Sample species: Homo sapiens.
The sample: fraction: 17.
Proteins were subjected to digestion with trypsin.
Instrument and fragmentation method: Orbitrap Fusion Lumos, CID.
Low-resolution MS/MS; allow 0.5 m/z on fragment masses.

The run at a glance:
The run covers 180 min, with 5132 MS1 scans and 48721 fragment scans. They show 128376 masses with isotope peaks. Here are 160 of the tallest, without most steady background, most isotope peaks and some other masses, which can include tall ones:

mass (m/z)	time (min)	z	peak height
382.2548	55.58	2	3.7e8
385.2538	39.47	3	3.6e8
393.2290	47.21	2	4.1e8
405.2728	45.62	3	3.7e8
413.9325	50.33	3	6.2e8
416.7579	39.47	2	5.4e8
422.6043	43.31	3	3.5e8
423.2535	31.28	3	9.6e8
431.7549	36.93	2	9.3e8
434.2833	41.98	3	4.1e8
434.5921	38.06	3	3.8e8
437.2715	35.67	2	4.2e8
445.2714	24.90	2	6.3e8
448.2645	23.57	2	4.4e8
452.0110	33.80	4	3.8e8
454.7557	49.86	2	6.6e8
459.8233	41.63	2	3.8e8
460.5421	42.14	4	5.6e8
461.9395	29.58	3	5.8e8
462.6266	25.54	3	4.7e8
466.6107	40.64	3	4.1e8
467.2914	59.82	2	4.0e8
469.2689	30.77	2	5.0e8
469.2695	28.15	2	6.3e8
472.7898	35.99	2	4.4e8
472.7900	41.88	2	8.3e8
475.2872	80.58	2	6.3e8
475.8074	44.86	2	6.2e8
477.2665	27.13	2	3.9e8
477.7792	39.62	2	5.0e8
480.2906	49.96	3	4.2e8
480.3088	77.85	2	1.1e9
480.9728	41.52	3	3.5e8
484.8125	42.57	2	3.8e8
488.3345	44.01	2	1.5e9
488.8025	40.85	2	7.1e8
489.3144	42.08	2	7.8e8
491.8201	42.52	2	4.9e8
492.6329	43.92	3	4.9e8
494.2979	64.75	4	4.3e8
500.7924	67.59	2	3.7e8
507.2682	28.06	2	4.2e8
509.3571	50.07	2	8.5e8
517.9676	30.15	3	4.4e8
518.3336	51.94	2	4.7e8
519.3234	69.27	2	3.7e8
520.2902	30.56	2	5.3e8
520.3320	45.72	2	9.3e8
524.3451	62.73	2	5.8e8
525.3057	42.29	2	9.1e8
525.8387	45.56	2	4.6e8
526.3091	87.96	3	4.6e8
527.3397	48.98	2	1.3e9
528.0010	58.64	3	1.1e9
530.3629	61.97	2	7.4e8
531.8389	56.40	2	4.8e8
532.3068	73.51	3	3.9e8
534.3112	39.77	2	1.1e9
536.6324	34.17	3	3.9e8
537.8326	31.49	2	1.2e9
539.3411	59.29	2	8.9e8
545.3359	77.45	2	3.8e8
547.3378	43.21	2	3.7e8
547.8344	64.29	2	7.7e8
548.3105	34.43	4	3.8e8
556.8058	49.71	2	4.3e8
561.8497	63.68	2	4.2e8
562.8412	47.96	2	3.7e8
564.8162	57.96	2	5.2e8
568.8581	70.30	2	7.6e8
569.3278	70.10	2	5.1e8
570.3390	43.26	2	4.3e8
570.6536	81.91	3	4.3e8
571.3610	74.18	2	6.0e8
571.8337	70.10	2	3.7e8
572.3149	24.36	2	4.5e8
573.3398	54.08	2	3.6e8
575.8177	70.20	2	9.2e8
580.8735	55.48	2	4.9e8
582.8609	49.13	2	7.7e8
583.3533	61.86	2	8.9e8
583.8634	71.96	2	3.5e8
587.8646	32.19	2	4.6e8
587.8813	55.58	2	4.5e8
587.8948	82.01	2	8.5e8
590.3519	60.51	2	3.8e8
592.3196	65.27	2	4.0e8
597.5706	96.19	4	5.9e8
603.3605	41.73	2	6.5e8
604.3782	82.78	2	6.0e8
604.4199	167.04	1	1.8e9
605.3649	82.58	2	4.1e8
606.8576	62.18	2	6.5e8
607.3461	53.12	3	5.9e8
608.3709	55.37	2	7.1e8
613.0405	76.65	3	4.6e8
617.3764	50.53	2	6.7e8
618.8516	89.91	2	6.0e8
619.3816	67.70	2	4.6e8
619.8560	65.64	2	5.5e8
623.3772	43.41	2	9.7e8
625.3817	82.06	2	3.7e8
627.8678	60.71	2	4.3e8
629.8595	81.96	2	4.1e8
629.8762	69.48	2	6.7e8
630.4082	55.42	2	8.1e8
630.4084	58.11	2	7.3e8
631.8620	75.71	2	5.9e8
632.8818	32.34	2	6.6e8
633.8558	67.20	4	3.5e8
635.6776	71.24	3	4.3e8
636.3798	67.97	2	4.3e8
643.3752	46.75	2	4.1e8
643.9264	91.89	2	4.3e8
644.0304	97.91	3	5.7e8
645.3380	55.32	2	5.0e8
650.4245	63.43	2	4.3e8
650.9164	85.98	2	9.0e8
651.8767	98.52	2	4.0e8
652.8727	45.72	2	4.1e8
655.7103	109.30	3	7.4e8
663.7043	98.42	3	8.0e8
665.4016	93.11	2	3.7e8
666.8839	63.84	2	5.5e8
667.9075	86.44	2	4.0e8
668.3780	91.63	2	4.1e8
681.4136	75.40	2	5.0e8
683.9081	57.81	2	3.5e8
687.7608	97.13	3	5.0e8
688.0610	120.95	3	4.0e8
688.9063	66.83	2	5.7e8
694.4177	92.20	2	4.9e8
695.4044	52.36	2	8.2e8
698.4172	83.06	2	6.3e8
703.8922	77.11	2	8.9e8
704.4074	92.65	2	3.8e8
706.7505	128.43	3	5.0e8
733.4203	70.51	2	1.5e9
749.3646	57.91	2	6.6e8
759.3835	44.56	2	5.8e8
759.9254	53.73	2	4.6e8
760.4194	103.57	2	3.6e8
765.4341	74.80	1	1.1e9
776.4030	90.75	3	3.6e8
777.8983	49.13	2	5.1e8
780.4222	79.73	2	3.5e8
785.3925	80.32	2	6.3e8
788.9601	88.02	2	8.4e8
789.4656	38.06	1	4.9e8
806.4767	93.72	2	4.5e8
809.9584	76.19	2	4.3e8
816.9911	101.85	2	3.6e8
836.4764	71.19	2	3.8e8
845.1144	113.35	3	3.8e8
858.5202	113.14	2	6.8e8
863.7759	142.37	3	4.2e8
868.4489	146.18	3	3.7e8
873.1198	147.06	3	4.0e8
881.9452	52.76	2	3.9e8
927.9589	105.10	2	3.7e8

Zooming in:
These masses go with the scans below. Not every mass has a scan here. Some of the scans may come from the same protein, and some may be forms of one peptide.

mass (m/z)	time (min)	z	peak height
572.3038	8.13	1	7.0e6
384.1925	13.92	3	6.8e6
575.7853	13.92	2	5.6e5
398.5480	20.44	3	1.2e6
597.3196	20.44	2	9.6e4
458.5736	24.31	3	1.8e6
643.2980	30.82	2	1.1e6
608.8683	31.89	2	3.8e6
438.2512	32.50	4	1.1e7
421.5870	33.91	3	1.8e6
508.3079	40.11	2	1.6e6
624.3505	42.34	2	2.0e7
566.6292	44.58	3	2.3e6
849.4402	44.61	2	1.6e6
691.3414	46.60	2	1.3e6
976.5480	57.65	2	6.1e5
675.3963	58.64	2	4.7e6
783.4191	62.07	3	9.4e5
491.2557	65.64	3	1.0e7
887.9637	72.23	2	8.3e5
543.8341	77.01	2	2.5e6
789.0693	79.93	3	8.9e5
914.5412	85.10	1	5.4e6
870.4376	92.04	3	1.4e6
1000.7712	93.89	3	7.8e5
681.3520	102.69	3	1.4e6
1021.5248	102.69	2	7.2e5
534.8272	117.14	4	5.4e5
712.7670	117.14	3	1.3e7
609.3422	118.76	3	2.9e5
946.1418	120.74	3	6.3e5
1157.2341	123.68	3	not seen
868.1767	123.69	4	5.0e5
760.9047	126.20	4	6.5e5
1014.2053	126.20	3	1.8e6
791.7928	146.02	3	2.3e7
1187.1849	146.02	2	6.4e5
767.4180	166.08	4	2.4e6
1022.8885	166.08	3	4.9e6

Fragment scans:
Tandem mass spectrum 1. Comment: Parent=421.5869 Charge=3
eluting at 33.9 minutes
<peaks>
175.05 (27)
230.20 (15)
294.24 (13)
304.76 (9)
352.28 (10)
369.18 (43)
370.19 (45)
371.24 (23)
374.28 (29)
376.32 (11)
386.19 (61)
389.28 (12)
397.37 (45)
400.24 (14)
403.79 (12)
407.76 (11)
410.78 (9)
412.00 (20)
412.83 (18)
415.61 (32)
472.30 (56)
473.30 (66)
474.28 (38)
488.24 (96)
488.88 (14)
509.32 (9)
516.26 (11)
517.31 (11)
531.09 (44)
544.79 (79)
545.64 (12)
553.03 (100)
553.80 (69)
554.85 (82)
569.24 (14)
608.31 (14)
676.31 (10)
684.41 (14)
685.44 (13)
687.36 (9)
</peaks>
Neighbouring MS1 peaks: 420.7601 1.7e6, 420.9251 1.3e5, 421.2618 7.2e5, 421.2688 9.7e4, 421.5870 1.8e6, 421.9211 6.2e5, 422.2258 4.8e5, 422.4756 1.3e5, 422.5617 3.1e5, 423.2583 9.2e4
Top candidate: [TMT6plex]-SRSASRTLR (prob. 0.75)
Protein: Hepatic and glial cell adhesion molecule (HEPACAM, Q14CZ8), if the peptide is right
Ions assigned:
ion	m/z
b7²⁺	488.24
b8²⁺	544.79
b2	473.30
precursor-H2O³⁺	415.61
y1	175.05
y3	389.28
y6²⁺	352.28

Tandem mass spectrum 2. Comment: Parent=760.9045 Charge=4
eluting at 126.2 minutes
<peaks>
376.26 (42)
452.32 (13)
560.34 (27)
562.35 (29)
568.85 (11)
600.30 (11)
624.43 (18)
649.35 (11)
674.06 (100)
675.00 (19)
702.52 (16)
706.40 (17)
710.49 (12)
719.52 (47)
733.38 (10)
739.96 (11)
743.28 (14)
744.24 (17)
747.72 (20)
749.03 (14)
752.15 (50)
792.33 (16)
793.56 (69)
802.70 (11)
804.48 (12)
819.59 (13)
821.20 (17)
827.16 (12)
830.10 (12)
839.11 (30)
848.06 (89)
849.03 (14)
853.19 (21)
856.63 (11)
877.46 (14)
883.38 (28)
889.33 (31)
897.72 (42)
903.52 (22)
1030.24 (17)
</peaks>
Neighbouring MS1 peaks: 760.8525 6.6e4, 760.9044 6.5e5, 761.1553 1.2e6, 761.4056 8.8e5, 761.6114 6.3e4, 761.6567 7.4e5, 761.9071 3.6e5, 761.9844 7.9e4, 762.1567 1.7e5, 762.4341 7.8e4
Top candidate: [TMT6plex]-QDLFAVDTQVGTVTSLTAGGSGGSWK[TMT6plex] (prob. 0.90)
Protein: Acylamino-acid-releasing enzyme (APEH, P13798)
Ions assigned:
ion	m/z
b10²⁺	674.06
y16²⁺	848.06
b13-H2O²⁺	793.56
y13²⁺	719.52
y1	376.26
y17²⁺	897.72
y2	562.35
b6	903.52
b14²⁺	853.19
y4	706.40
b18-H2O²⁺	1030.24
y15²⁺	819.59
b5	804.48
y3	649.35
b13²⁺	802.70
y10²⁺	568.85
b4	733.38

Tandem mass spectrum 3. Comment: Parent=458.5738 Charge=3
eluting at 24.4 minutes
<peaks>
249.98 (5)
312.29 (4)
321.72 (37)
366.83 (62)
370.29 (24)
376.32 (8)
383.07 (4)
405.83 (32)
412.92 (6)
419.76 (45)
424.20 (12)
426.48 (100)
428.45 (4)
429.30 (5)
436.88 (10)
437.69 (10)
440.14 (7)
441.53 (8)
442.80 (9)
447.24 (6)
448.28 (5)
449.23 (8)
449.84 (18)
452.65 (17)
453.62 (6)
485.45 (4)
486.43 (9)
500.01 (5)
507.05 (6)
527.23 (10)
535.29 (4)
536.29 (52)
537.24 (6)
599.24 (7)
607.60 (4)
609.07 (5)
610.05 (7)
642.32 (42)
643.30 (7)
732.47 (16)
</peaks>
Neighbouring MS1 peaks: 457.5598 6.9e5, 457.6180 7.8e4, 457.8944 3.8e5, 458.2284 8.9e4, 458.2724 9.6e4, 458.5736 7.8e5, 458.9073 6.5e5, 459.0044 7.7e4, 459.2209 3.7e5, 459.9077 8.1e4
Top candidate: [TMT6plex]-C[Carbamidomethyl]HDPVC[Carbamidomethyl]K[TMT6plex] (prob. 0.99)
Protein: DNA-directed primase/polymerase protein (PRIMPOL, Q96LW4)
Ions assigned:
ion	m/z
y4²⁺	366.83
y2	536.29
b5²⁺	419.76
b3	642.32
b3²⁺	321.72
b4²⁺	370.29
precursor-H2O³⁺	452.65
y4	732.47
y5²⁺	424.20
b2	527.23
y1	376.32
b3 M+1	643.30
y2 M+1	537.24

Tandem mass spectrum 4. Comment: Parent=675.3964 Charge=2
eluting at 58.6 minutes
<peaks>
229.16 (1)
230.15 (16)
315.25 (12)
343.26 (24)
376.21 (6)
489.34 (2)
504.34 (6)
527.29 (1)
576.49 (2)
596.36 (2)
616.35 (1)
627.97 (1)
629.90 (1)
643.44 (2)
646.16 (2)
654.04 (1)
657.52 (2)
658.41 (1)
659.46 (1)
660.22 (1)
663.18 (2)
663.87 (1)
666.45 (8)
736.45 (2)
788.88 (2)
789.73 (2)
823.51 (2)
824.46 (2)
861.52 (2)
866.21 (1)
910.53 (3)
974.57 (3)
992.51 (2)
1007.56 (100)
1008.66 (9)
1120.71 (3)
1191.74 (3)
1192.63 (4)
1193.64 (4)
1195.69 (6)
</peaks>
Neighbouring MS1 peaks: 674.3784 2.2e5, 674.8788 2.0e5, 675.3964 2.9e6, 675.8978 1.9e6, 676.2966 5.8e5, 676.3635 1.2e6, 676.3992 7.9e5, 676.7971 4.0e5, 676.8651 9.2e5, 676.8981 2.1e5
Top candidate: [TMT6plex]-IPSSC[Carbamidomethyl]SLK[TMT6plex] (prob. 0.99)
Protein: Mothers against decapentaplegic homolog 5 (SMAD5, Q99717)
Ions assigned:
ion	m/z
y7	1007.56
b1	343.26
a1	315.25
y7 M+1	1008.66
precursor-H2O²⁺	666.45
y7²⁺	504.34
y1	376.21
b7	974.57
y6	910.53
b4-H2O	596.36
y3	576.49
y4	736.45
y2	489.34

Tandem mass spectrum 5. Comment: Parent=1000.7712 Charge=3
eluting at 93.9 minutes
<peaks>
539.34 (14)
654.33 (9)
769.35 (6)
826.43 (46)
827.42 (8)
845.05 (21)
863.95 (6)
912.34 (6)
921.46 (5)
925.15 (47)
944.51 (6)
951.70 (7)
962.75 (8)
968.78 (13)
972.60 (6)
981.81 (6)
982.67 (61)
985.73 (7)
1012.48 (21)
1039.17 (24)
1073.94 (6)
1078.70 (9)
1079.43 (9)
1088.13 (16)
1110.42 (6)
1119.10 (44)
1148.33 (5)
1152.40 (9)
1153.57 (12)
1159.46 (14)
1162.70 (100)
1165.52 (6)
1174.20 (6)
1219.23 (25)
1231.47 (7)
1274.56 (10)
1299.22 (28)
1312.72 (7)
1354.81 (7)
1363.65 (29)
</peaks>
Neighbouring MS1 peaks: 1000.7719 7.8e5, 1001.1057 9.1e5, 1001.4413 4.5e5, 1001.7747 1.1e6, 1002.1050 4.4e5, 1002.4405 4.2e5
Top candidate: NC[Carbamidomethyl]EC[Carbamidomethyl]LSC[Carbamidomethyl]IDC[Carbamidomethyl]GK[TMT6plex]DFWGDDYK[TMT6plex] (prob. 0.99)
Protein: Cell growth-regulating nucleolar protein (LYAR, Q9NX58)
Ions assigned:
ion	m/z
y15²⁺	1162.70
y12²⁺	982.67
y11²⁺	925.15
y5	826.43
y14²⁺	1119.10
y18²⁺	1363.65
y17²⁺	1299.22
y16²⁺	1219.23
y13²⁺	1039.17
y10²⁺	845.05
y6	1012.48
b15²⁺	1088.13
y2	539.34
y7	1159.46
y15-H2O²⁺	1153.57
y8	1274.56
b15-NH3²⁺ or b15-H2O²⁺	1079.43
y3	654.33
b9	1152.40
y5 M+1	827.42
y19³⁺	962.75
b18²⁺	1231.47
y4	769.35
b12²⁺	863.95
b17²⁺	1174.20
b13-H2O²⁺	912.34
b13²⁺	921.46

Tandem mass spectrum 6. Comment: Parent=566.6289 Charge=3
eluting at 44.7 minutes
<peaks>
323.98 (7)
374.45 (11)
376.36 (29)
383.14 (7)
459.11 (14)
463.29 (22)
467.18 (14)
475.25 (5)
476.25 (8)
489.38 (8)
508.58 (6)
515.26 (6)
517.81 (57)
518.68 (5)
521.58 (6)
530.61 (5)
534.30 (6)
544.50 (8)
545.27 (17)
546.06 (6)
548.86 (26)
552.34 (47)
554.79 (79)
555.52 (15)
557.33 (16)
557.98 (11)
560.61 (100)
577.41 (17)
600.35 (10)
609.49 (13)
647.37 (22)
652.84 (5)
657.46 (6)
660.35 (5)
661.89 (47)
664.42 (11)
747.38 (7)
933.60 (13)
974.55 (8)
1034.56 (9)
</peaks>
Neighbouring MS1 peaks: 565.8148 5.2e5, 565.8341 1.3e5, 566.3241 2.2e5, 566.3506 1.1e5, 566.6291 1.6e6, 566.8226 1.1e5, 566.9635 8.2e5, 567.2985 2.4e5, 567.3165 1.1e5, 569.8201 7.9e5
Top candidate: [TMT6plex]-ATEESWTSNSK[TMT6plex] (prob. 0.99)
Protein: DNA-directed primase/polymerase protein (PRIMPOL, Q96LW4)
Ions assigned:
ion	m/z
precursor-H2O³⁺	560.61
b7²⁺	517.81
b10²⁺	661.89
b8-H2O²⁺	552.34
y1	376.36
y2	463.29
y4-NH3	647.37
y3	577.41
b9-H2O²⁺	609.49
b6 or y6-H2O	933.60
b5²⁺ or y5-H2O²⁺	374.45
y4	664.42
b7	1034.56
y6²⁺	476.25
b5	747.38
y5²⁺	383.14
b4	660.35
b10-H2O²⁺	652.84

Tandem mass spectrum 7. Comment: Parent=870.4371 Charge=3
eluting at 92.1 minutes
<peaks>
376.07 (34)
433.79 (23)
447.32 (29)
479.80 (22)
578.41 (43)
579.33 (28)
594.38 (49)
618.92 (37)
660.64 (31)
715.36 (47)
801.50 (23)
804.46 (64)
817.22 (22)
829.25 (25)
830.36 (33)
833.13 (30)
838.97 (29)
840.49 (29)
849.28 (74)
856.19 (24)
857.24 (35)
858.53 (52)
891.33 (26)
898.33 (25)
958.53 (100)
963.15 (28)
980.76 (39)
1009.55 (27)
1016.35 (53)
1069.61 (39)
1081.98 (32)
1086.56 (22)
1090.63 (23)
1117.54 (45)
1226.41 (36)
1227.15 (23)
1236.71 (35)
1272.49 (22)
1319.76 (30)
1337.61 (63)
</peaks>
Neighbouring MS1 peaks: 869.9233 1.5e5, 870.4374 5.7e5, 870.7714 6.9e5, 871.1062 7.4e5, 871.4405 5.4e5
Top candidate: [TMT6plex]-TVNFTGC[Carbamidomethyl]NLTWQGADHMAK[TMT6plex] (prob. 0.99)
Protein: Centrosomal protein of 78 kDa (CEP78, Q5JTW2)
Ions assigned:
ion	m/z
y7	958.53
b6	849.28
b10	1337.61
b16²⁺	1016.35
y4	715.36
b18²⁺	1117.54
y3	578.41
b9²⁺	618.92
b9	1236.71
y1	376.07
y5	830.36
b17²⁺	1081.98
y2	447.32
b7	1009.55
y17²⁺	1090.63
y7²⁺	479.80
y9	1272.49
y8	1086.56
b12-H2O²⁺	817.22

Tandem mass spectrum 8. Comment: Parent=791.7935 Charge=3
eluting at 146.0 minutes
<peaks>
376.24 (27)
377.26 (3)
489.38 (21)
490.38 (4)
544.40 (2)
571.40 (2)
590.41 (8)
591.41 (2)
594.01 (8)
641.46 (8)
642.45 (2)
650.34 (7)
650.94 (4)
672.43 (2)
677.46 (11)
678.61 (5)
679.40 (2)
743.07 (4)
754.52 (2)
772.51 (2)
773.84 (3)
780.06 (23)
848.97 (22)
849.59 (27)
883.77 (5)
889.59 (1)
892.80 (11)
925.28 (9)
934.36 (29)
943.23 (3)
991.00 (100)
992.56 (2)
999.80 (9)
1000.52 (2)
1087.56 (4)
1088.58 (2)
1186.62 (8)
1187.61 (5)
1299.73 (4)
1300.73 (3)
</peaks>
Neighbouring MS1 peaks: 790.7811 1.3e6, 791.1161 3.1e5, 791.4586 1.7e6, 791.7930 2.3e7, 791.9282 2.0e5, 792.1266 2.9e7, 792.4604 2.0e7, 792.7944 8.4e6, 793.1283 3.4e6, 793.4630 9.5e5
Top candidate: [TMT6plex]-EVLTGNDEVIGQVLSTLK[TMT6plex] (prob. 0.99)
Protein: V-type proton ATPase subunit S1 (ATP6AP1, Q15904)
Ions assigned:
ion	m/z
b17-H2O²⁺ or b17-NH3²⁺	991.00
y1	376.24
b14²⁺	848.97
y2	489.38
b15²⁺	892.80
y4	677.46
b17²⁺	999.80
y3	590.41
b9	1186.62
b9²⁺	594.01
b10-H2O²⁺	641.46
b10²⁺	650.34
b9 M+1	1187.61
y4 M+1	678.61
y2 M+1	490.38
b10	1299.73
b8	1087.56
b12²⁺	743.07
y1 M+1	377.26
b16²⁺	943.23
b10 M+1	1300.73
b3	571.40
y5-H2O	772.51
y3 M+1	591.41
b8 M+1	1088.58
b4	672.43
y6	889.59

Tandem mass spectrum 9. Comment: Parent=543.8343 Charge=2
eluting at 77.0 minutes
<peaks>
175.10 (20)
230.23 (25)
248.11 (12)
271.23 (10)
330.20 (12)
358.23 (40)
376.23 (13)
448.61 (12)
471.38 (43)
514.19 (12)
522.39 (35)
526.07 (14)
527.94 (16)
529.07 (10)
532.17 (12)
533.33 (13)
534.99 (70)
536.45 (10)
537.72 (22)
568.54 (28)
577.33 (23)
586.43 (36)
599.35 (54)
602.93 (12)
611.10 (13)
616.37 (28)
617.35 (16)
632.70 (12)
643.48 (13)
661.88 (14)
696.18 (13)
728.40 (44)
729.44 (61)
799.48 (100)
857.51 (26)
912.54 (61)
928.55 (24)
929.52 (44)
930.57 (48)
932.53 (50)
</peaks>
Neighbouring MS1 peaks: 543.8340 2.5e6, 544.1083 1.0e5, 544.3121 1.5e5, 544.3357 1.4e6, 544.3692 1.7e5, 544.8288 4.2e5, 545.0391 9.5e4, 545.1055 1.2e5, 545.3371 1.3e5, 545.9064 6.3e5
Top candidate: [TMT6plex]-QIAWALR (prob. 0.70)
Protein: Exocyst complex component 1 (EXOC1, Q9NV70), if the peptide is right
Ions assigned:
ion	m/z
b5	799.48
precursor-H2O²⁺	534.99
y6	729.44
b6	912.54
y5-NH3	599.35
b4	728.40
b2	471.38
b1	358.23
y5	616.37
y1	175.10
a1	330.20
y2-NH3	271.23

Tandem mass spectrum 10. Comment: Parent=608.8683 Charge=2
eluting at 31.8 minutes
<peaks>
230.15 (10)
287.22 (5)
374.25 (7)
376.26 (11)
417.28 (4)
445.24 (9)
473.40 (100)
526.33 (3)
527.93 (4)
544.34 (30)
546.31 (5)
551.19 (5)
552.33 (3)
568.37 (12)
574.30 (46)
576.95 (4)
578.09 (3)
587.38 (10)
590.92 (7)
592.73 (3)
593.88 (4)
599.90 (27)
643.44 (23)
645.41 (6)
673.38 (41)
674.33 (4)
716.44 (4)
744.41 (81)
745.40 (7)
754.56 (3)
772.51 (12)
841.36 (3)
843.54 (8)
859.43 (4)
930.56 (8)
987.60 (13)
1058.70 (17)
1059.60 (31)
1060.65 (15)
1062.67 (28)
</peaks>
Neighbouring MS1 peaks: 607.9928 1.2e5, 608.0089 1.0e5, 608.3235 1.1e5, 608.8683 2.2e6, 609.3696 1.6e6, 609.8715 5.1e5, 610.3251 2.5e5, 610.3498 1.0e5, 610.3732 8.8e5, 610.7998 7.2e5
Top candidate: [TMT6plex]-GSAEVAPK[TMT6plex] (prob. 0.99)
Protein: MAP7 domain-containing protein 3 (MAP7D3, Q8IWC1)
Ions assigned:
ion	m/z
y2	473.40
b6	744.41
b4	574.30
b5	673.38
y3	544.34
precursor-H2O²⁺	599.90
y4	643.44
y5	772.51
y1	376.26
b3	445.24
y7	930.56
y6	843.54
b2	374.25
b6 M+1	745.40
a5	645.41
a4	546.31
b1	287.22
a3	417.28
a6	716.44
b5 M+1	674.33
y5-H2O	754.56
y3-H2O	526.33
b7	841.36

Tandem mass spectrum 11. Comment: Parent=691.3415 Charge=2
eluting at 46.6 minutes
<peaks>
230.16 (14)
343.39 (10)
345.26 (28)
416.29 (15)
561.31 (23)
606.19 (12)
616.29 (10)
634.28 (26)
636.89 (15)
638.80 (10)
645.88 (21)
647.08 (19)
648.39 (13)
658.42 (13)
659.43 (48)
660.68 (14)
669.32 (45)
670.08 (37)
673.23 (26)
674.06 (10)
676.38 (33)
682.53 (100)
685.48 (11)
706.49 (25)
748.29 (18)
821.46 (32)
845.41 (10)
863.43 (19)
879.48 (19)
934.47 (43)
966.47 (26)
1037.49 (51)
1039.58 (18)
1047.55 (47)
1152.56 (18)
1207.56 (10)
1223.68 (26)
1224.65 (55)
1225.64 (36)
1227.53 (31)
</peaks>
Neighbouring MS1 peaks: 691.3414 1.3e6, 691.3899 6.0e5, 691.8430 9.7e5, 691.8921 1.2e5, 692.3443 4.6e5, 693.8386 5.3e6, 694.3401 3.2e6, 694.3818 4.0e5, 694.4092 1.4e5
Top candidate: [TMT6plex]-DASMTQALC[Carbamidomethyl]R (prob. 0.99)
Protein: Ubiquitin carboxyl-terminal hydrolase 38 (USP38, Q8NB14)
Ions assigned:
ion	m/z
precursor-H2O²⁺	682.53
y9	1037.49
b8	1047.55
b7	934.47
b1	345.26
y8	966.47
b4	634.28
b6	863.43
y7	879.48
y6	748.29
b2	416.29
b6-H2O	845.41
b4-H2O	616.29
b9	1207.56

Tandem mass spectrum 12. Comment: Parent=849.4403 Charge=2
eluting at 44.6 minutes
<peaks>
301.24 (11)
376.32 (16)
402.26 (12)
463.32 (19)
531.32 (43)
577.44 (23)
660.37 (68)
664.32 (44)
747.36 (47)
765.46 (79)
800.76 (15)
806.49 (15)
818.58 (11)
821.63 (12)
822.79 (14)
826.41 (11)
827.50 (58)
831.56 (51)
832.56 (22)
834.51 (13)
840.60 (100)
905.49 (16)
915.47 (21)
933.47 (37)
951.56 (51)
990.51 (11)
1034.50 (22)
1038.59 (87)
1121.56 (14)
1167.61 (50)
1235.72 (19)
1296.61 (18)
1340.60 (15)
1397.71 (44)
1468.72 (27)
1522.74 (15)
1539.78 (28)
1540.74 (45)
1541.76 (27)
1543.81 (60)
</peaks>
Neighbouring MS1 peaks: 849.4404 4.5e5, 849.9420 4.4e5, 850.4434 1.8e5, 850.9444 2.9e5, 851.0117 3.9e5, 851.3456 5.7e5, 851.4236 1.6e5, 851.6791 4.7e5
The same neutral mass as scan 6, at another charge and at about the same time. The peaks in common include that scan's b4, b5, b7, y1, y2, y3 and y4.
Top candidate: [TMT6plex]-ATEESWTSNSK[TMT6plex] (prob. 0.99)
Protein: DNA-directed primase/polymerase protein (PRIMPOL, Q96LW4)
Ions assigned:
ion	m/z
precursor-H2O²⁺	840.60
y7	1038.59
y5	765.46
b4	660.37
y6	951.56
y8	1167.61
b5	747.36
y4	664.32
y10	1397.71
b3	531.32
b6	933.47
y3	577.44
b7	1034.50
b6-H2O	915.47
y2	463.32
b9	1235.72
y9	1296.61
y1	376.32
a6	905.49
b8	1121.56
b2	402.26
b1	301.24

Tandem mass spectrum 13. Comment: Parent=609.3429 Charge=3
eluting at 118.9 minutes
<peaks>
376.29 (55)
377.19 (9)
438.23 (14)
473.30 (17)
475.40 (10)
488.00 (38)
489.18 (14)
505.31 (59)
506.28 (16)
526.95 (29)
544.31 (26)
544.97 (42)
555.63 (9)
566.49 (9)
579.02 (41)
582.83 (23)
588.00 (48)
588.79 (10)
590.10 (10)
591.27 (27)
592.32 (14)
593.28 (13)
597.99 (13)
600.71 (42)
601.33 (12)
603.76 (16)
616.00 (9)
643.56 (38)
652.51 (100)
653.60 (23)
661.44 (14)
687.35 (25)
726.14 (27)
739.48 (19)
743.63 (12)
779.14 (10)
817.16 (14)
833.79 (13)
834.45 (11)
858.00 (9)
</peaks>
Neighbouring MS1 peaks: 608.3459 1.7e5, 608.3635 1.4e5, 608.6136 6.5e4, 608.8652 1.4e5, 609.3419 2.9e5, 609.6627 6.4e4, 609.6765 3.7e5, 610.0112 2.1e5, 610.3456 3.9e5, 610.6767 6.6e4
Top candidate: [TMT6plex]-SDLQMAVLSFEK[TMT6plex] (prob. 0.85)
Protein: Ubiquitin-like modifier-activating enzyme 6 (UBA6, A0AVT1)
Ions assigned:
ion	m/z
y3 or b10-H2O²⁺	652.51
y2	505.31
y1	376.29
b9²⁺	588.00
b9-H2O²⁺	579.02
b7²⁺	488.00
b11²⁺	726.14
b8²⁺	544.31
y4	739.48
y2 M+1	506.28
b10²⁺	661.44
b6²⁺	438.23
y1 M+1	377.19

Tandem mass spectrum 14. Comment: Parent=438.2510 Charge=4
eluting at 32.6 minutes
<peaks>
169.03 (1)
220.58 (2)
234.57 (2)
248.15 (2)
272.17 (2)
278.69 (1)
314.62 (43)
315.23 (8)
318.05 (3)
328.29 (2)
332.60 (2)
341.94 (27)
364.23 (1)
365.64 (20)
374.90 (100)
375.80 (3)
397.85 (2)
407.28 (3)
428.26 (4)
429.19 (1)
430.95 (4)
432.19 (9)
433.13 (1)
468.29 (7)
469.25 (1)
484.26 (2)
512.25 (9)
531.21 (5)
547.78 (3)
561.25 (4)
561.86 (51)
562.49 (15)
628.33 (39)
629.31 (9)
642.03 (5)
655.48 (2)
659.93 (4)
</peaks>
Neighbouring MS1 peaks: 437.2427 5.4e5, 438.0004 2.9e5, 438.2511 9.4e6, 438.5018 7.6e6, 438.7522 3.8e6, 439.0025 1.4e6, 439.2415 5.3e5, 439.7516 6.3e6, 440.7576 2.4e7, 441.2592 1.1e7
Top candidate: [TMT6plex]-MAVPTC[Carbamidomethyl]LLQMK[TMT6plex] (prob. 0.95)
Protein: COMM domain-containing protein 9 (COMMD9, Q9P000)
Ions assigned:
ion	m/z
y4²⁺	374.90
y7²⁺	561.86
b4²⁺	314.62
b4	628.33
b5²⁺	365.64
b4 M+1	629.31
b2	432.19
b3	531.21
y9²⁺	659.93
y3²⁺	318.05
b2 M+1	433.13

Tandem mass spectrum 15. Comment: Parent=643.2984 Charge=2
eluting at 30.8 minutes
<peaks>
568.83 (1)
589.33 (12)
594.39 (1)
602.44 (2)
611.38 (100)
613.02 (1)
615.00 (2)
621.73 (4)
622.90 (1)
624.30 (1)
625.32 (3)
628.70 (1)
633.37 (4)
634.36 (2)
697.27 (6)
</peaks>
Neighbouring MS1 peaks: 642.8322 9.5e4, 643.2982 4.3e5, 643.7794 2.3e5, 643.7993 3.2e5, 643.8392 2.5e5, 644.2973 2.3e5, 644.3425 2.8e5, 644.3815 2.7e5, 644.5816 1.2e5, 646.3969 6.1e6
Top candidate: [TMT6plex]-MIDM[Oxidation]GSAC[Carbamidomethyl]R (prob. 0.60)
Protein: Kinesin-like protein KIF2C (KIF2C, Q99661), if the peptide is right
Ions assigned:
ion	m/z
b3	589.33
y6	697.27

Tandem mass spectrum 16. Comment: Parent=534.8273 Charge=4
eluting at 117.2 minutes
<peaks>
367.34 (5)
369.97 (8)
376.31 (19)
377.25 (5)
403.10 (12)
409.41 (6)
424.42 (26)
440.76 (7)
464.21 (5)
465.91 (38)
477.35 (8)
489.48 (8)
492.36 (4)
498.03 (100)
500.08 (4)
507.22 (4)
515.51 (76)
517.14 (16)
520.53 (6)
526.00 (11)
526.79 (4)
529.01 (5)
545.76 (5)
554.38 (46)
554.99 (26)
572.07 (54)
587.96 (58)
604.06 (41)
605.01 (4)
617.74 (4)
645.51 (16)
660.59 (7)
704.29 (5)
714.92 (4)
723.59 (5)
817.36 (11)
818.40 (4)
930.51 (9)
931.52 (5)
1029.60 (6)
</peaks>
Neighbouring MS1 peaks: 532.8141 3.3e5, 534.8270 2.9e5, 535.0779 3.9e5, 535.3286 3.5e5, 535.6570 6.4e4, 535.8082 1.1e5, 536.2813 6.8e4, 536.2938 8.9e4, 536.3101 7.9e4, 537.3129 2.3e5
Top candidate: [TMT6plex]-SEEELLVIFNK[TMT6plex]K[TMT6plex] (prob. 0.99)
Protein: Cell growth-regulating nucleolar protein (LYAR, Q9NX58)
Ions assigned:
ion	m/z
y4²⁺	498.03
b7²⁺	515.51
b8²⁺	572.07
y5²⁺	554.38
y6²⁺	604.06
b6²⁺	465.91
y3²⁺	424.42
y1	376.31
b9²⁺	645.51
y6³⁺	403.10
b5	817.36
b6	930.51
y7²⁺	660.59
b7	1029.60
y2²⁺	367.34
y1 M+1	377.25
b4	704.29
b6 M+1	931.52
b5 M+1	818.40

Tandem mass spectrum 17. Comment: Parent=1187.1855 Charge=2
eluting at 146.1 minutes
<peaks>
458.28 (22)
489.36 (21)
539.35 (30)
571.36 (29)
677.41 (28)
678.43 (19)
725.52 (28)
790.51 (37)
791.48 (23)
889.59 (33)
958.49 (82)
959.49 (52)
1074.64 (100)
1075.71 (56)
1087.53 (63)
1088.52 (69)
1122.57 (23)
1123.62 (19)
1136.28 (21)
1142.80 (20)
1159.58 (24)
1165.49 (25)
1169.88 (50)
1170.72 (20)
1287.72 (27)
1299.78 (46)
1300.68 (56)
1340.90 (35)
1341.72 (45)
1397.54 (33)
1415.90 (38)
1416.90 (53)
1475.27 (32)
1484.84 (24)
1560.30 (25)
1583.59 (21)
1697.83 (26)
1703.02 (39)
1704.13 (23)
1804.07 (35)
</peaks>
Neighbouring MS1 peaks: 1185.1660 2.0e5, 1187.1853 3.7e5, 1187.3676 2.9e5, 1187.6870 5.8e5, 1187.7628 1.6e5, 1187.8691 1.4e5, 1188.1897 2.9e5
Same neutral mass as scan 8, at another charge and at about the same time. Shared peaks include that scan's b3, b8, b10, y2, y4 and y6.
Top candidate: [TMT6plex]-EVLTGNDEVIGQVLSTLK[TMT6plex] (prob. 0.99)
Protein: V-type proton ATPase subunit S1 (ATP6AP1, Q15904)
Ions assigned:
ion	m/z
y8	1074.64
b7	958.49
b8	1087.53
y8 M+1	1075.71
b7 M+1	959.49
b10	1299.78
y11	1415.90
y5	790.51
y6	889.59
b3	571.36
y4	677.41
b12	1484.84
y5 M+1	791.48
b2	458.28
y2	489.36

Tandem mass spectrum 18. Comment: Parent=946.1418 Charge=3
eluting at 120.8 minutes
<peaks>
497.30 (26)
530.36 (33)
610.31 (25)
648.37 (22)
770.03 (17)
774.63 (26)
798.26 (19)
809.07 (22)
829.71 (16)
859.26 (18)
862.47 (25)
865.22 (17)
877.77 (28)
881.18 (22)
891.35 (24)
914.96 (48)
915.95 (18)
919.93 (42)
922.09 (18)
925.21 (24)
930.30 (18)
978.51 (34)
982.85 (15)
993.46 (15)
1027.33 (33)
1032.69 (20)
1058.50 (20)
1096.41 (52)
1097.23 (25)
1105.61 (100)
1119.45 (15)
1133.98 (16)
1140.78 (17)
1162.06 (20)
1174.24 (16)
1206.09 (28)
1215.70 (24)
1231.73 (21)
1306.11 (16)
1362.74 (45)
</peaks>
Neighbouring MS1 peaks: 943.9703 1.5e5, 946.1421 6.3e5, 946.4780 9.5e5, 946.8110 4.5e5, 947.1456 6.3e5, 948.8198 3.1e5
Top candidate: no confident match

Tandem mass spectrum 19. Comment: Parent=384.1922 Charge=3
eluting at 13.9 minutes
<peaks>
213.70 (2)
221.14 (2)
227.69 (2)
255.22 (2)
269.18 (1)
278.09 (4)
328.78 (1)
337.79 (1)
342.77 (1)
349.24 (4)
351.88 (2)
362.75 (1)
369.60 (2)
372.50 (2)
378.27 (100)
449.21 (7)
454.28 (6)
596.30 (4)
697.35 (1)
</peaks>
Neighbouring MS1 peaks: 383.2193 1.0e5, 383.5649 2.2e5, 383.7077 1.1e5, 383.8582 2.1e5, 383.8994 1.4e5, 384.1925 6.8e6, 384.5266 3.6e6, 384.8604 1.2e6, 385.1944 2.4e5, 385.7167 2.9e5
Top candidate: [TMT6plex]-SHTFNC[Carbamidomethyl]R (prob. 0.95)
Protein: Nuclear receptor coactivator 2 (NCOA2, Q15596) (or a close relative)
Ions assigned:
ion	m/z
precursor-H2O³⁺	378.27
y3	449.21
b2	454.28
y4	596.30
y5²⁺	349.24
b3²⁺	278.09
y5	697.35

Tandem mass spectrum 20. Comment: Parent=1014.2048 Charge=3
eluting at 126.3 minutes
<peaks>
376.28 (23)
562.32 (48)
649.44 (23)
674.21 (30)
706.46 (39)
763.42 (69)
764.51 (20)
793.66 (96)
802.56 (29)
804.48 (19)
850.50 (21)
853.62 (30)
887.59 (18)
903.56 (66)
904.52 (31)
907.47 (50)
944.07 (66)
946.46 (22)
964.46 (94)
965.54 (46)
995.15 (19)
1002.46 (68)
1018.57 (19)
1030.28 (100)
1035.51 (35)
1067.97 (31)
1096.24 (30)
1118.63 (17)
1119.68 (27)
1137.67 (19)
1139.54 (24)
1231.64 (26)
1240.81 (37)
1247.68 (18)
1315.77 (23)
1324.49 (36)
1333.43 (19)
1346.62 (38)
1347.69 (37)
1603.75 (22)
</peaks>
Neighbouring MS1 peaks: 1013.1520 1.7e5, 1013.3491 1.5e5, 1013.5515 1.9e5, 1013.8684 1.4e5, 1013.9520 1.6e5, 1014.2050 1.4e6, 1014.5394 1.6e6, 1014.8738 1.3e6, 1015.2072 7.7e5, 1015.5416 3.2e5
The same neutral mass as scan 2, in a different charge state and at about the same time. The peaks in common include scan 2's b5, b6, b13²⁺, y1, y2, y3 and y4.
Top candidate: [TMT6plex]-QDLFAVDTQVGTVTSLTAGGSGGSWK[TMT6plex] (prob. 0.99)
Protein: Acylamino-acid-releasing enzyme (APEH, P13798)
Ions assigned:
ion	m/z
b18-H2O²⁺	1030.28
b13-H2O²⁺	793.66
y8	964.46
y5	763.42
b16-H2O²⁺	944.07
b6	903.56
y7	907.47
y2	562.32
y8 M+1	965.54
y4	706.46
b10	1346.62
b10 M+1	1347.69
y9	1035.51
b19²⁺	1067.97
b6 M+1	904.52
b20²⁺	1096.24
b13²⁺	802.56
b21²⁺	1139.54
y1	376.28
y3	649.44
y8-H2O	946.46
b13	1603.75
y6	850.50
y5 M+1	764.51
b5	804.48
b7	1018.57
b25²⁺ or y25-H2O²⁺	1333.43
b15-H2O²⁺	887.59
b9	1247.68
y10-H2O	1118.63

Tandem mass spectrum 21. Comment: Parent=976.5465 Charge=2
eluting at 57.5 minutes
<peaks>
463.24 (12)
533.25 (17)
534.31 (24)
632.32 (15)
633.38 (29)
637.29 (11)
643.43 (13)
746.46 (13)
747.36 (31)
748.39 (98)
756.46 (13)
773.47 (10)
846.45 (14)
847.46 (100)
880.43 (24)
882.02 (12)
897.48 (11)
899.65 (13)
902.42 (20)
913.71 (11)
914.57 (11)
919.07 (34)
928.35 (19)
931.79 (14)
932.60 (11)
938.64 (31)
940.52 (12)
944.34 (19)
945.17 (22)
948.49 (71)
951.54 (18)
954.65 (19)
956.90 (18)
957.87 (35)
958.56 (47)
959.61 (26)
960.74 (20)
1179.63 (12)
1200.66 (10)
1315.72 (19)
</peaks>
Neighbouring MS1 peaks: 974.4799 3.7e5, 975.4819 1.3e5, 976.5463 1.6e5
Top candidate: [TMT6plex]-WK[TMT6plex]EVAQDC[Carbamidomethyl]TK[TMT6plex] (prob. 0.90)
Protein: Mitochondrial import receptor subunit TOM70 (TOMM70, O94826)
Ions assigned:
ion	m/z
y5	880.43
b3	902.42
b7	1315.72
y6	951.54
b2-NH3	756.46
y8	1179.63
y3	637.29
b6	1200.66
b2	773.47

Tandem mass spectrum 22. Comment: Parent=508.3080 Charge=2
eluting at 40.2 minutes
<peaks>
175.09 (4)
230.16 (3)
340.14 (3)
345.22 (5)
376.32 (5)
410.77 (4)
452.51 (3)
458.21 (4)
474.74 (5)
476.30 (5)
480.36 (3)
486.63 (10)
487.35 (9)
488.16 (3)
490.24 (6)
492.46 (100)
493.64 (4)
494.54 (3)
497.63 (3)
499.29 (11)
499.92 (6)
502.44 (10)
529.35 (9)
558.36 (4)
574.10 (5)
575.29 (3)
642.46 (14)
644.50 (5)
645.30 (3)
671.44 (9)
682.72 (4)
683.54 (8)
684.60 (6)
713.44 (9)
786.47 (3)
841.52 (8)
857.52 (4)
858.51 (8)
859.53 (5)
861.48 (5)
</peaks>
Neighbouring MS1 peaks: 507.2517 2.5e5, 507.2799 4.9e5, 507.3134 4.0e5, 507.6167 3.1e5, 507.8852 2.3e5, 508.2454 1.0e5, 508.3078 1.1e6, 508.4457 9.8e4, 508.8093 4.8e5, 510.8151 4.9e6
Top candidate: [TMT6plex]-DIAIAQR (prob. 0.99)
Protein: ATPase MORC2 (MORC2, Q9Y6X9)
Ions assigned:
ion	m/z
b4	642.46
precursor-H2O²⁺	499.29
b5	713.44
y4	487.35
y6	671.44
b3	529.35
b6	841.52
b1	345.22
y5	558.36
y1	175.09
b2	458.21
y4 M+1	488.16

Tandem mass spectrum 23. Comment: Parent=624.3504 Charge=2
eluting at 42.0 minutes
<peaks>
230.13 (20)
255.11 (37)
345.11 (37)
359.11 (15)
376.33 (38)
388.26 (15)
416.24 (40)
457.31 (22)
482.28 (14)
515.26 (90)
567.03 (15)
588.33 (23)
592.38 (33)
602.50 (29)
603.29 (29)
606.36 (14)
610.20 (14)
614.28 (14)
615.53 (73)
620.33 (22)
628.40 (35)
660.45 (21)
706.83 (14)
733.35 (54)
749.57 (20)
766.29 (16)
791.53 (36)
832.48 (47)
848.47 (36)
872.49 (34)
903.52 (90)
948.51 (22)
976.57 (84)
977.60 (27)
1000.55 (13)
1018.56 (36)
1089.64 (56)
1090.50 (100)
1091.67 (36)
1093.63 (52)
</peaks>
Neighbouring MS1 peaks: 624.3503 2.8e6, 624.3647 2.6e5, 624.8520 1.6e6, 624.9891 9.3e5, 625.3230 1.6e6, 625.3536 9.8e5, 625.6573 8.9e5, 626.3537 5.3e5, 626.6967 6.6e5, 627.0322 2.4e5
Top candidate: [TMT6plex]-DAVIYGQPR (prob. 0.99)
Protein: Serine palmitoyltransferase 3 (SPTLC3, Q9NUV7)
Ions assigned:
ion	m/z
y8	903.52
b3	515.26
b7	976.57
precursor-H2O²⁺	615.53
y6	733.35
y7	832.48
b2	416.24
b1	345.11
b5	791.53
b6	848.47
b4	628.40
b7 M+1	977.60
y4	457.31
a7	948.51
y5	620.33
a2	388.26

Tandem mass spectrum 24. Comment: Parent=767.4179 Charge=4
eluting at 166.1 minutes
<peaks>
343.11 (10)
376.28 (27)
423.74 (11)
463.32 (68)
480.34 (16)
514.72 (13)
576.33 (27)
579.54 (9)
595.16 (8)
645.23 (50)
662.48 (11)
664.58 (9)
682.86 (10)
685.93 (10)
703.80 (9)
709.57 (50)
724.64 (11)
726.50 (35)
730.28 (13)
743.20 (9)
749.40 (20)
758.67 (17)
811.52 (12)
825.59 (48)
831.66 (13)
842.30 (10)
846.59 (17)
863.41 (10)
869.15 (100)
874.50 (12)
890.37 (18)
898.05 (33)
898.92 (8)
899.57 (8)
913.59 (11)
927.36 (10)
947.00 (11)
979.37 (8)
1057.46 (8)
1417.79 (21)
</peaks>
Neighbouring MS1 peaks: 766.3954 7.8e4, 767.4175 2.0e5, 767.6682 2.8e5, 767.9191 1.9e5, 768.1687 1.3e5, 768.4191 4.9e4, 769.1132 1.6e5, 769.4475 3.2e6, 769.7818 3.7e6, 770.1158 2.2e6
Top candidate: [TMT6plex]-IFEQVLSELEPLC[Carbamidomethyl]LAEQDFISK[TMT6plex] (prob. 0.90)
Protein: Exocyst complex component 1 (EXOC1, Q9NV70)
Ions assigned:
ion	m/z
y2	463.32
b10²⁺	709.57
y12²⁺	825.59
y3	576.33
y1	376.28
b10	1417.79
y13²⁺	890.37
b5	846.59
b6²⁺	480.34
b5²⁺	423.74
y14²⁺	947.00

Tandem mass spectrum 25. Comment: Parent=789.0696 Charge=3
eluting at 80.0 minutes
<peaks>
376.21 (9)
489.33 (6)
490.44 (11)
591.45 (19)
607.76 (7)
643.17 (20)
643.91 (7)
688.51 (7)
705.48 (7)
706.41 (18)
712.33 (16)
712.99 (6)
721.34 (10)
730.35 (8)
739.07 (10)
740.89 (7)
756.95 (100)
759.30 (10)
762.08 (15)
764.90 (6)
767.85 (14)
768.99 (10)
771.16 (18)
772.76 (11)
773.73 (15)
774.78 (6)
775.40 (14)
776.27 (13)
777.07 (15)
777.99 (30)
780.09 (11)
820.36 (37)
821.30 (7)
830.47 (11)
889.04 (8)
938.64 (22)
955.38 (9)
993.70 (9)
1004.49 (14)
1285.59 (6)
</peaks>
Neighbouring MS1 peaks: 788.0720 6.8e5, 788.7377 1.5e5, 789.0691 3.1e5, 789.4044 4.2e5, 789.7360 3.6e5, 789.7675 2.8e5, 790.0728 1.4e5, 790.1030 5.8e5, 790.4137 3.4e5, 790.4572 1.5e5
Top candidate: [TMT6plex]-SDQMEPSPLASSLSDTNK[TMT6plex] (prob. 0.90)
Protein: Nuclear receptor coactivator 2 (NCOA2, Q15596)
Ions assigned:
ion	m/z
b5	820.36
b13-H2O²⁺	777.99
b16²⁺	938.64
b10²⁺	643.17
y3	591.45
y4	706.41
y13²⁺	773.73
y5-H2O	775.40
b7	1004.49
b14²⁺	830.47
y2	490.44
b12-H2O²⁺	721.34
y1	376.21
y7	993.70
b12²⁺	730.35
y4-H2O	688.51
b9²⁺	607.76
b5 M+1	821.30
b10	1285.59

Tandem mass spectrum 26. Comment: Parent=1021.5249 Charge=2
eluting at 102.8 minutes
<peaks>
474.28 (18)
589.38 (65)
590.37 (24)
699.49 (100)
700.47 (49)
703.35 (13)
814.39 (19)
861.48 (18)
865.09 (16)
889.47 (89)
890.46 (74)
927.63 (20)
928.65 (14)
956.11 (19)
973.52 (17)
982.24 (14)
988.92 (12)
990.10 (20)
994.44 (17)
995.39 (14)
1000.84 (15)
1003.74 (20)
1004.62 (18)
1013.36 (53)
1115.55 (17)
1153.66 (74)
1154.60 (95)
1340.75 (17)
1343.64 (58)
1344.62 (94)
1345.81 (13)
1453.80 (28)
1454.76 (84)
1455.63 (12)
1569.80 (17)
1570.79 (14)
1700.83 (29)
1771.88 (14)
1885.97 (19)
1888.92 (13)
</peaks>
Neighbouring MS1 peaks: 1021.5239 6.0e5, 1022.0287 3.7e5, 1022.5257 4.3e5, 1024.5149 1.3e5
Top candidate: [TMT6plex]-LMDNGEPELDIISNPR (prob. 0.99)
Protein: ATPase MORC2 (MORC2, Q9Y6X9)
Ions assigned:
ion	m/z
y6	699.49
b6	889.47
y10	1153.66
b3	589.38
b10	1343.64
precursor-NH3²⁺	1013.36
y6 M+1	700.47
y13	1453.80
b3 M+1	590.37
y8	927.63
y7	814.39
b2	474.28
a6	861.48
b12	1569.80
b8	1115.55
b12 M+1	1570.79
y8 M+1	928.65
b4	703.35

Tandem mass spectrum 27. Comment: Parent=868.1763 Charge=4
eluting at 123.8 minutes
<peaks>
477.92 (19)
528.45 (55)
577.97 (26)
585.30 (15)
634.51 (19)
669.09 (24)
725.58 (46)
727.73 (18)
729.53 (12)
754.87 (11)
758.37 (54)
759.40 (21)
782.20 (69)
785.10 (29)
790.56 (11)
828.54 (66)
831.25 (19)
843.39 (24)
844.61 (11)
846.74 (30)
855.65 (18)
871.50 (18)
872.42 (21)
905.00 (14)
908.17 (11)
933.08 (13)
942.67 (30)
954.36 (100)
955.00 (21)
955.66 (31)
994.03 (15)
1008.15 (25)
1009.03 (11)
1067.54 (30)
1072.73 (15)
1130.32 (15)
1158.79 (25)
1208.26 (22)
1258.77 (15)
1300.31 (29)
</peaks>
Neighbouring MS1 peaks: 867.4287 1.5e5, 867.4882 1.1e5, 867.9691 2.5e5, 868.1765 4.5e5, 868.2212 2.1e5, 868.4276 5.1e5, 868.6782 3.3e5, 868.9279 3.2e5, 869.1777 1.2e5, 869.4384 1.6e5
Top candidate: [TMT6plex]-VGDQELPDQDEMDLSDWLVTPQESHK[TMT6plex] (prob. 0.99)
Protein: Nuclear receptor coactivator 4 (NCOA4, Q13772)
Ions assigned:
ion	m/z
y6	954.36
y12²⁺	828.54
y7²⁺	528.45
b5	758.37
y14²⁺	942.67
y20²⁺	1300.31
y11²⁺	785.10
y8²⁺	577.97
b18²⁺	1158.79
y15²⁺	1008.15
b19²⁺	1208.26
b5 M+1	759.40
y6²⁺	477.92
y9²⁺	634.51
b6	871.50
b20²⁺	1258.77
y16²⁺	1072.73
y17²⁺	1130.32
y21³⁺	905.00
y4	729.53
b14²⁺	908.17

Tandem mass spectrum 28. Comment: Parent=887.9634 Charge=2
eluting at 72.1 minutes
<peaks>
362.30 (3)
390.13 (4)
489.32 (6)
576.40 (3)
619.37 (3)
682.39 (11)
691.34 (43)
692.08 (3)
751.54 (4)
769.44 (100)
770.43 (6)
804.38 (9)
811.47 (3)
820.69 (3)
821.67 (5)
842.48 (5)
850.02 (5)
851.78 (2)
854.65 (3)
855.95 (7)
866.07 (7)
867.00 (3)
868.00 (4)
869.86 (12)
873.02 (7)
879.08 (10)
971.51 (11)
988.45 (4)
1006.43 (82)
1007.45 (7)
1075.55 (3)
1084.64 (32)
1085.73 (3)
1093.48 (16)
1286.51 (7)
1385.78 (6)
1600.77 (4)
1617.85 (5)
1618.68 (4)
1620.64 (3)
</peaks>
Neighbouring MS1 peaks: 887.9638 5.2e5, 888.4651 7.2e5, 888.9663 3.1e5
Top candidate: [TMT6plex]-C[Carbamidomethyl]VSDISDSPPTLVR (prob. 0.99)
Protein: BLOC-3 complex member HPS4 (HPS4, Q9NQG7)
Ions assigned:
ion	m/z
y7	769.44
b7	1006.43
b4	691.34
y10	1084.64
b8	1093.48
y6	682.39
y9	971.51
precursor-H2O²⁺	879.08
b5	804.38
y12	1286.51
b7 M+1	1007.45
y13	1385.78
y7 M+1	770.43
b2	489.32
b1	390.13
b13	1600.77
b7-H2O	988.45
b8-H2O	1075.55
b3	576.40
y10 M+1	1085.73
a1	362.30

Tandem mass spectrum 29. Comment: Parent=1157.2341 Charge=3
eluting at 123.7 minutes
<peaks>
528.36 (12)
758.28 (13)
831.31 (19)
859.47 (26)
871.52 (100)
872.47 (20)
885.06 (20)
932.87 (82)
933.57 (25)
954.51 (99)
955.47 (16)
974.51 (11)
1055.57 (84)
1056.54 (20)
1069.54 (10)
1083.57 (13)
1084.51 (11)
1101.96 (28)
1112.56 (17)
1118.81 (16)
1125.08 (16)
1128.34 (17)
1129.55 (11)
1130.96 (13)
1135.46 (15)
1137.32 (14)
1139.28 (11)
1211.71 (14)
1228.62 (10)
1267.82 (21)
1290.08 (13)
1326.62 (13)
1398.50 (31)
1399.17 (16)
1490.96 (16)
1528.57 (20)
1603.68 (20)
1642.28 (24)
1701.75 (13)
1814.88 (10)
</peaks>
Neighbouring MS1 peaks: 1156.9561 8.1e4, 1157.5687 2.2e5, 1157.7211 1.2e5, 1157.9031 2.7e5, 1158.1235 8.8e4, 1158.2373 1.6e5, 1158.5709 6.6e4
The same neutral mass as scan 27, at another charge and at about the same time. Shared peaks include that scan's b5, b6, y6 and y7²⁺.
Top candidate: [TMT6plex]-VGDQELPDQDEMDLSDWLVTPQESHK[TMT6plex] (prob. 0.90)
Protein: Nuclear receptor coactivator 4 (NCOA4, Q13772)
Ions assigned:
ion	m/z
b6	871.52
y6	954.51
y7	1055.57
b17²⁺	1101.96
y14-H2O²⁺	933.57
y9	1267.82
b6 M+1	872.47
y13²⁺	885.06
y7 M+1	1056.54
y6 M+1	955.47
b9	1211.71
b10	1326.62
b5	758.28
b13	1701.75
b8	1083.57
y7²⁺	528.36
b14	1814.88

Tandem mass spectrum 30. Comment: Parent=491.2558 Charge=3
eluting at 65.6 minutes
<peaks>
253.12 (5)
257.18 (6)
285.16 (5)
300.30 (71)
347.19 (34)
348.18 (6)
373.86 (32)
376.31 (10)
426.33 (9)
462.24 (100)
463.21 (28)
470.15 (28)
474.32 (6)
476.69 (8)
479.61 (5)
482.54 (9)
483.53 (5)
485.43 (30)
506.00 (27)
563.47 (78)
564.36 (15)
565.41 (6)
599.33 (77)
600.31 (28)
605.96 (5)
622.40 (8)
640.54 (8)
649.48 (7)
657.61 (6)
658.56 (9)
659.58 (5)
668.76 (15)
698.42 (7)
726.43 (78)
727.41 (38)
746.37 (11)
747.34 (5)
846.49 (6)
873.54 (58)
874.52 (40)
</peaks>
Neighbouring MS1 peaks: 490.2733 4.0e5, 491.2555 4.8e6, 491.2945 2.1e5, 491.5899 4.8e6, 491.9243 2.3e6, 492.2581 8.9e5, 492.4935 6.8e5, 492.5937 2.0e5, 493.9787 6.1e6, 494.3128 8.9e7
Top candidate: [TMT6plex]-LYGYFHDATR (prob. 0.99)
Protein: Aurora kinase A (AURKA, O14965)
Ions assigned:
ion	m/z
y4	462.24
b4	726.43
b7²⁺	563.47
y5	599.33
y5²⁺	300.30
b5	873.54
b5 M+1	874.52
b4 M+1	727.41
y3	347.19
y6²⁺	373.86
precursor-H2O³⁺	485.43
y4 M+1	463.21
y5 M+1	600.31
b6²⁺	506.00
y6	746.37
b9-H2O²⁺	640.54
a4	698.42
b9²⁺	649.48
y6 M+1	747.34

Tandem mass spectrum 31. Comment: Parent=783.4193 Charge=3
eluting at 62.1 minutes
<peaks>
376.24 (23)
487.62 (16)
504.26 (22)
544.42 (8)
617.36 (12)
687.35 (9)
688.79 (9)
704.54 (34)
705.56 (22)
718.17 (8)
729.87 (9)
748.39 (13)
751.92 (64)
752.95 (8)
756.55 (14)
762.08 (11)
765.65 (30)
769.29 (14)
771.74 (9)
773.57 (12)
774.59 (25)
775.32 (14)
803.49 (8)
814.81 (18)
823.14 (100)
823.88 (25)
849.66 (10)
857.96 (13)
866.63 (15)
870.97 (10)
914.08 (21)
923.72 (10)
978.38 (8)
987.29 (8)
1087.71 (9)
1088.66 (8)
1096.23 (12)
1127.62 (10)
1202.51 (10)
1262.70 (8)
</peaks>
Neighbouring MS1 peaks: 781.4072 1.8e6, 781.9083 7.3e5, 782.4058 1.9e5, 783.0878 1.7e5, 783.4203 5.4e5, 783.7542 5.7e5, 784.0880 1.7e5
Top candidate: [TMT6plex]-ESQANSGALDTNQVSLQK[TMT6plex] (prob. 0.90)
Protein: Neurotrophin receptor-interacting factor homolog (ZNF274, Q96GC6)
Ions assigned:
ion	m/z
b14²⁺	823.14
y12²⁺	751.92
y4	704.54
y1	376.24
y2	504.26
b16-H2O²⁺	914.08
b15²⁺	866.63
b13²⁺	773.57
y3	617.36
b10	1202.51
b9	1087.71
y4-NH3	687.35
b9²⁺	544.42
y5	803.49

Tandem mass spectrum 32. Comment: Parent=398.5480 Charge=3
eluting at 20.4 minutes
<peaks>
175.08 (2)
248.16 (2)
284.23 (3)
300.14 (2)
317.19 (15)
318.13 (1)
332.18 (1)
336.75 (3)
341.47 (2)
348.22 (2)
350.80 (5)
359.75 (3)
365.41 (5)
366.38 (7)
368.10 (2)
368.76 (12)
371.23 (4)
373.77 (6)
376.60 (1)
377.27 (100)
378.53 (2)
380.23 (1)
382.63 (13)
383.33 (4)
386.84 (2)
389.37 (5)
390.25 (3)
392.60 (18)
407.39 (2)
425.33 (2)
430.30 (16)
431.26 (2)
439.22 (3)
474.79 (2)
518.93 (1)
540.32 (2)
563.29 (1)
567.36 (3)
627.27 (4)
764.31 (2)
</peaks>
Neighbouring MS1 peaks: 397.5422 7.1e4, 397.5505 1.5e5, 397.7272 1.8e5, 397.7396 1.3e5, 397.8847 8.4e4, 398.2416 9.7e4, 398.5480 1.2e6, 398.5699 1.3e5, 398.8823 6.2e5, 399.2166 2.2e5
Top candidate: [TMT6plex]-M[Oxidation]YSHIAAR (prob. 0.99)
Protein: Unhealthy ribosome biogenesis protein 2 homolog (URB2, Q14146)
Ions assigned:
ion	m/z
b1	377.27
precursor-H2O³⁺	392.60
y4	430.30
y3	317.19
b4²⁺	382.63
b4-H2O²⁺	373.77
b3	627.27
b5²⁺	439.22
y5	567.36
y5²⁺	284.23
b4	764.31
y4 M+1	431.26
b2	540.32

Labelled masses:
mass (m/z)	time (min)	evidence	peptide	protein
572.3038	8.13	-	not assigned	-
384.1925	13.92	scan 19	[TMT6plex]-SHTFNC[Carbamidomethyl]R	NCOA2 (or a close relative)
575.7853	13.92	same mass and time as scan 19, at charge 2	[TMT6plex]-SHTFNC[Carbamidomethyl]R	NCOA2 (or a close relative)
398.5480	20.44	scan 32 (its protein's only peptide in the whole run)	[TMT6plex]-M[Oxidation]YSHIAAR	URB2 (rests on one peptide)
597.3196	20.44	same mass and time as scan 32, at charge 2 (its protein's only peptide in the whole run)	[TMT6plex]-M[Oxidation]YSHIAAR	URB2 (rests on one peptide)
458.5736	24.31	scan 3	[TMT6plex]-C[Carbamidomethyl]HDPVC[Carbamidomethyl]K[TMT6plex]	PRIMPOL
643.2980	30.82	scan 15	[TMT6plex]-MIDM[Oxidation]GSAC[Carbamidomethyl]R (uncertain)	KIF2C, if the peptide is right
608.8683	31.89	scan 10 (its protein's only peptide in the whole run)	[TMT6plex]-GSAEVAPK[TMT6plex]	MAP7D3 (rests on one peptide)
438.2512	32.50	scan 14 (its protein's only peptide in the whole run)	[TMT6plex]-MAVPTC[Carbamidomethyl]LLQMK[TMT6plex]	COMMD9 (rests on one peptide)
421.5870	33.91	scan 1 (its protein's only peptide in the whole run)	[TMT6plex]-SRSASRTLR (uncertain)	HEPACAM, if the peptide is right (rests on one peptide)
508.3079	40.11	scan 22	[TMT6plex]-DIAIAQR	MORC2
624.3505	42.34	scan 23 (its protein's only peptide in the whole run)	[TMT6plex]-DAVIYGQPR	SPTLC3 (rests on one peptide)
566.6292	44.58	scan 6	[TMT6plex]-ATEESWTSNSK[TMT6plex]	PRIMPOL
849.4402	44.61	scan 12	[TMT6plex]-ATEESWTSNSK[TMT6plex]	PRIMPOL
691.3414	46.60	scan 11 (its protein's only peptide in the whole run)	[TMT6plex]-DASMTQALC[Carbamidomethyl]R	USP38 (rests on one peptide)
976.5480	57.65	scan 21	[TMT6plex]-WK[TMT6plex]EVAQDC[Carbamidomethyl]TK[TMT6plex]	TOMM70
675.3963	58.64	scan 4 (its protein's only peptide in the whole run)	[TMT6plex]-IPSSC[Carbamidomethyl]SLK[TMT6plex]	SMAD5 (rests on one peptide)
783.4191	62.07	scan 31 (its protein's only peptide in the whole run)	[TMT6plex]-ESQANSGALDTNQVSLQK[TMT6plex]	ZNF274 (rests on one peptide)
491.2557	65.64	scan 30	[TMT6plex]-LYGYFHDATR	AURKA
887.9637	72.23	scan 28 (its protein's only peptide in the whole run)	[TMT6plex]-C[Carbamidomethyl]VSDISDSPPTLVR	HPS4 (rests on one peptide)
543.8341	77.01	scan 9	[TMT6plex]-QIAWALR (uncertain)	EXOC1, if the peptide is right
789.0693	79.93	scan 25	[TMT6plex]-SDQMEPSPLASSLSDTNK[TMT6plex]	NCOA2
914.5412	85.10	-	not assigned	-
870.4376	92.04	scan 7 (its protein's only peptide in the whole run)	[TMT6plex]-TVNFTGC[Carbamidomethyl]NLTWQGADHMAK[TMT6plex]	CEP78 (rests on one peptide)
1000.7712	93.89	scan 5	NC[Carbamidomethyl]EC[Carbamidomethyl]LSC[Carbamidomethyl]IDC[Carbamidomethyl]GK[TMT6plex]DFWGDDYK[TMT6plex]	LYAR
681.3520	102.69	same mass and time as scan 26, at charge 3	[TMT6plex]-LMDNGEPELDIISNPR	MORC2
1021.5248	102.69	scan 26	[TMT6plex]-LMDNGEPELDIISNPR	MORC2
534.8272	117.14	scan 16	[TMT6plex]-SEEELLVIFNK[TMT6plex]K[TMT6plex]	LYAR
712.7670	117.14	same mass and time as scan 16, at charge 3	[TMT6plex]-SEEELLVIFNK[TMT6plex]K[TMT6plex]	LYAR
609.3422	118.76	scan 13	[TMT6plex]-SDLQMAVLSFEK[TMT6plex]	UBA6
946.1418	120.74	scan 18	not assigned	-
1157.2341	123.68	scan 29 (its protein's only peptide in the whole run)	[TMT6plex]-VGDQELPDQDEMDLSDWLVTPQESHK[TMT6plex]	NCOA4 (rests on one peptide)
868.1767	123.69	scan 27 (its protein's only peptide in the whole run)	[TMT6plex]-VGDQELPDQDEMDLSDWLVTPQESHK[TMT6plex]	NCOA4 (rests on one peptide)
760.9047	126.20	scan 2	[TMT6plex]-QDLFAVDTQVGTVTSLTAGGSGGSWK[TMT6plex]	APEH
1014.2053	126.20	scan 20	[TMT6plex]-QDLFAVDTQVGTVTSLTAGGSGGSWK[TMT6plex]	APEH
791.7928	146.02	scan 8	[TMT6plex]-EVLTGNDEVIGQVLSTLK[TMT6plex]	ATP6AP1
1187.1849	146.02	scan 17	[TMT6plex]-EVLTGNDEVIGQVLSTLK[TMT6plex]	ATP6AP1
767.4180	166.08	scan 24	[TMT6plex]-IFEQVLSELEPLC[Carbamidomethyl]LAEQDFISK[TMT6plex]	EXOC1
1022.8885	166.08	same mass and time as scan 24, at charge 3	[TMT6plex]-IFEQVLSELEPLC[Carbamidomethyl]LAEQDFISK[TMT6plex]	EXOC1

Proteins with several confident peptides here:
- Scans 3, 6 and 12: 2 peptides of DNA-directed primase/polymerase protein (PRIMPOL, Q96LW4). These scans cover residues 238-248 and 446-452 of its 560 residues.
- Scans 5 and 16: 2 peptides of Cell growth-regulating nucleolar protein (LYAR, Q9NX58). These scans cover residues 27-46 and 350-361 of its 379 residues.
- Scans 19 and 25: 2 peptides of Nuclear receptor coactivator 2 (NCOA2, Q15596). These scans cover residues 195-201 and 649-666 of its 1464 residues. 1 of the peptides could also come from a close relative.
- Scans 22 and 26: 2 peptides of ATPase MORC2 (MORC2, Q9Y6X9). These scans cover residues 206-221 and 453-459 of its 1032 residues.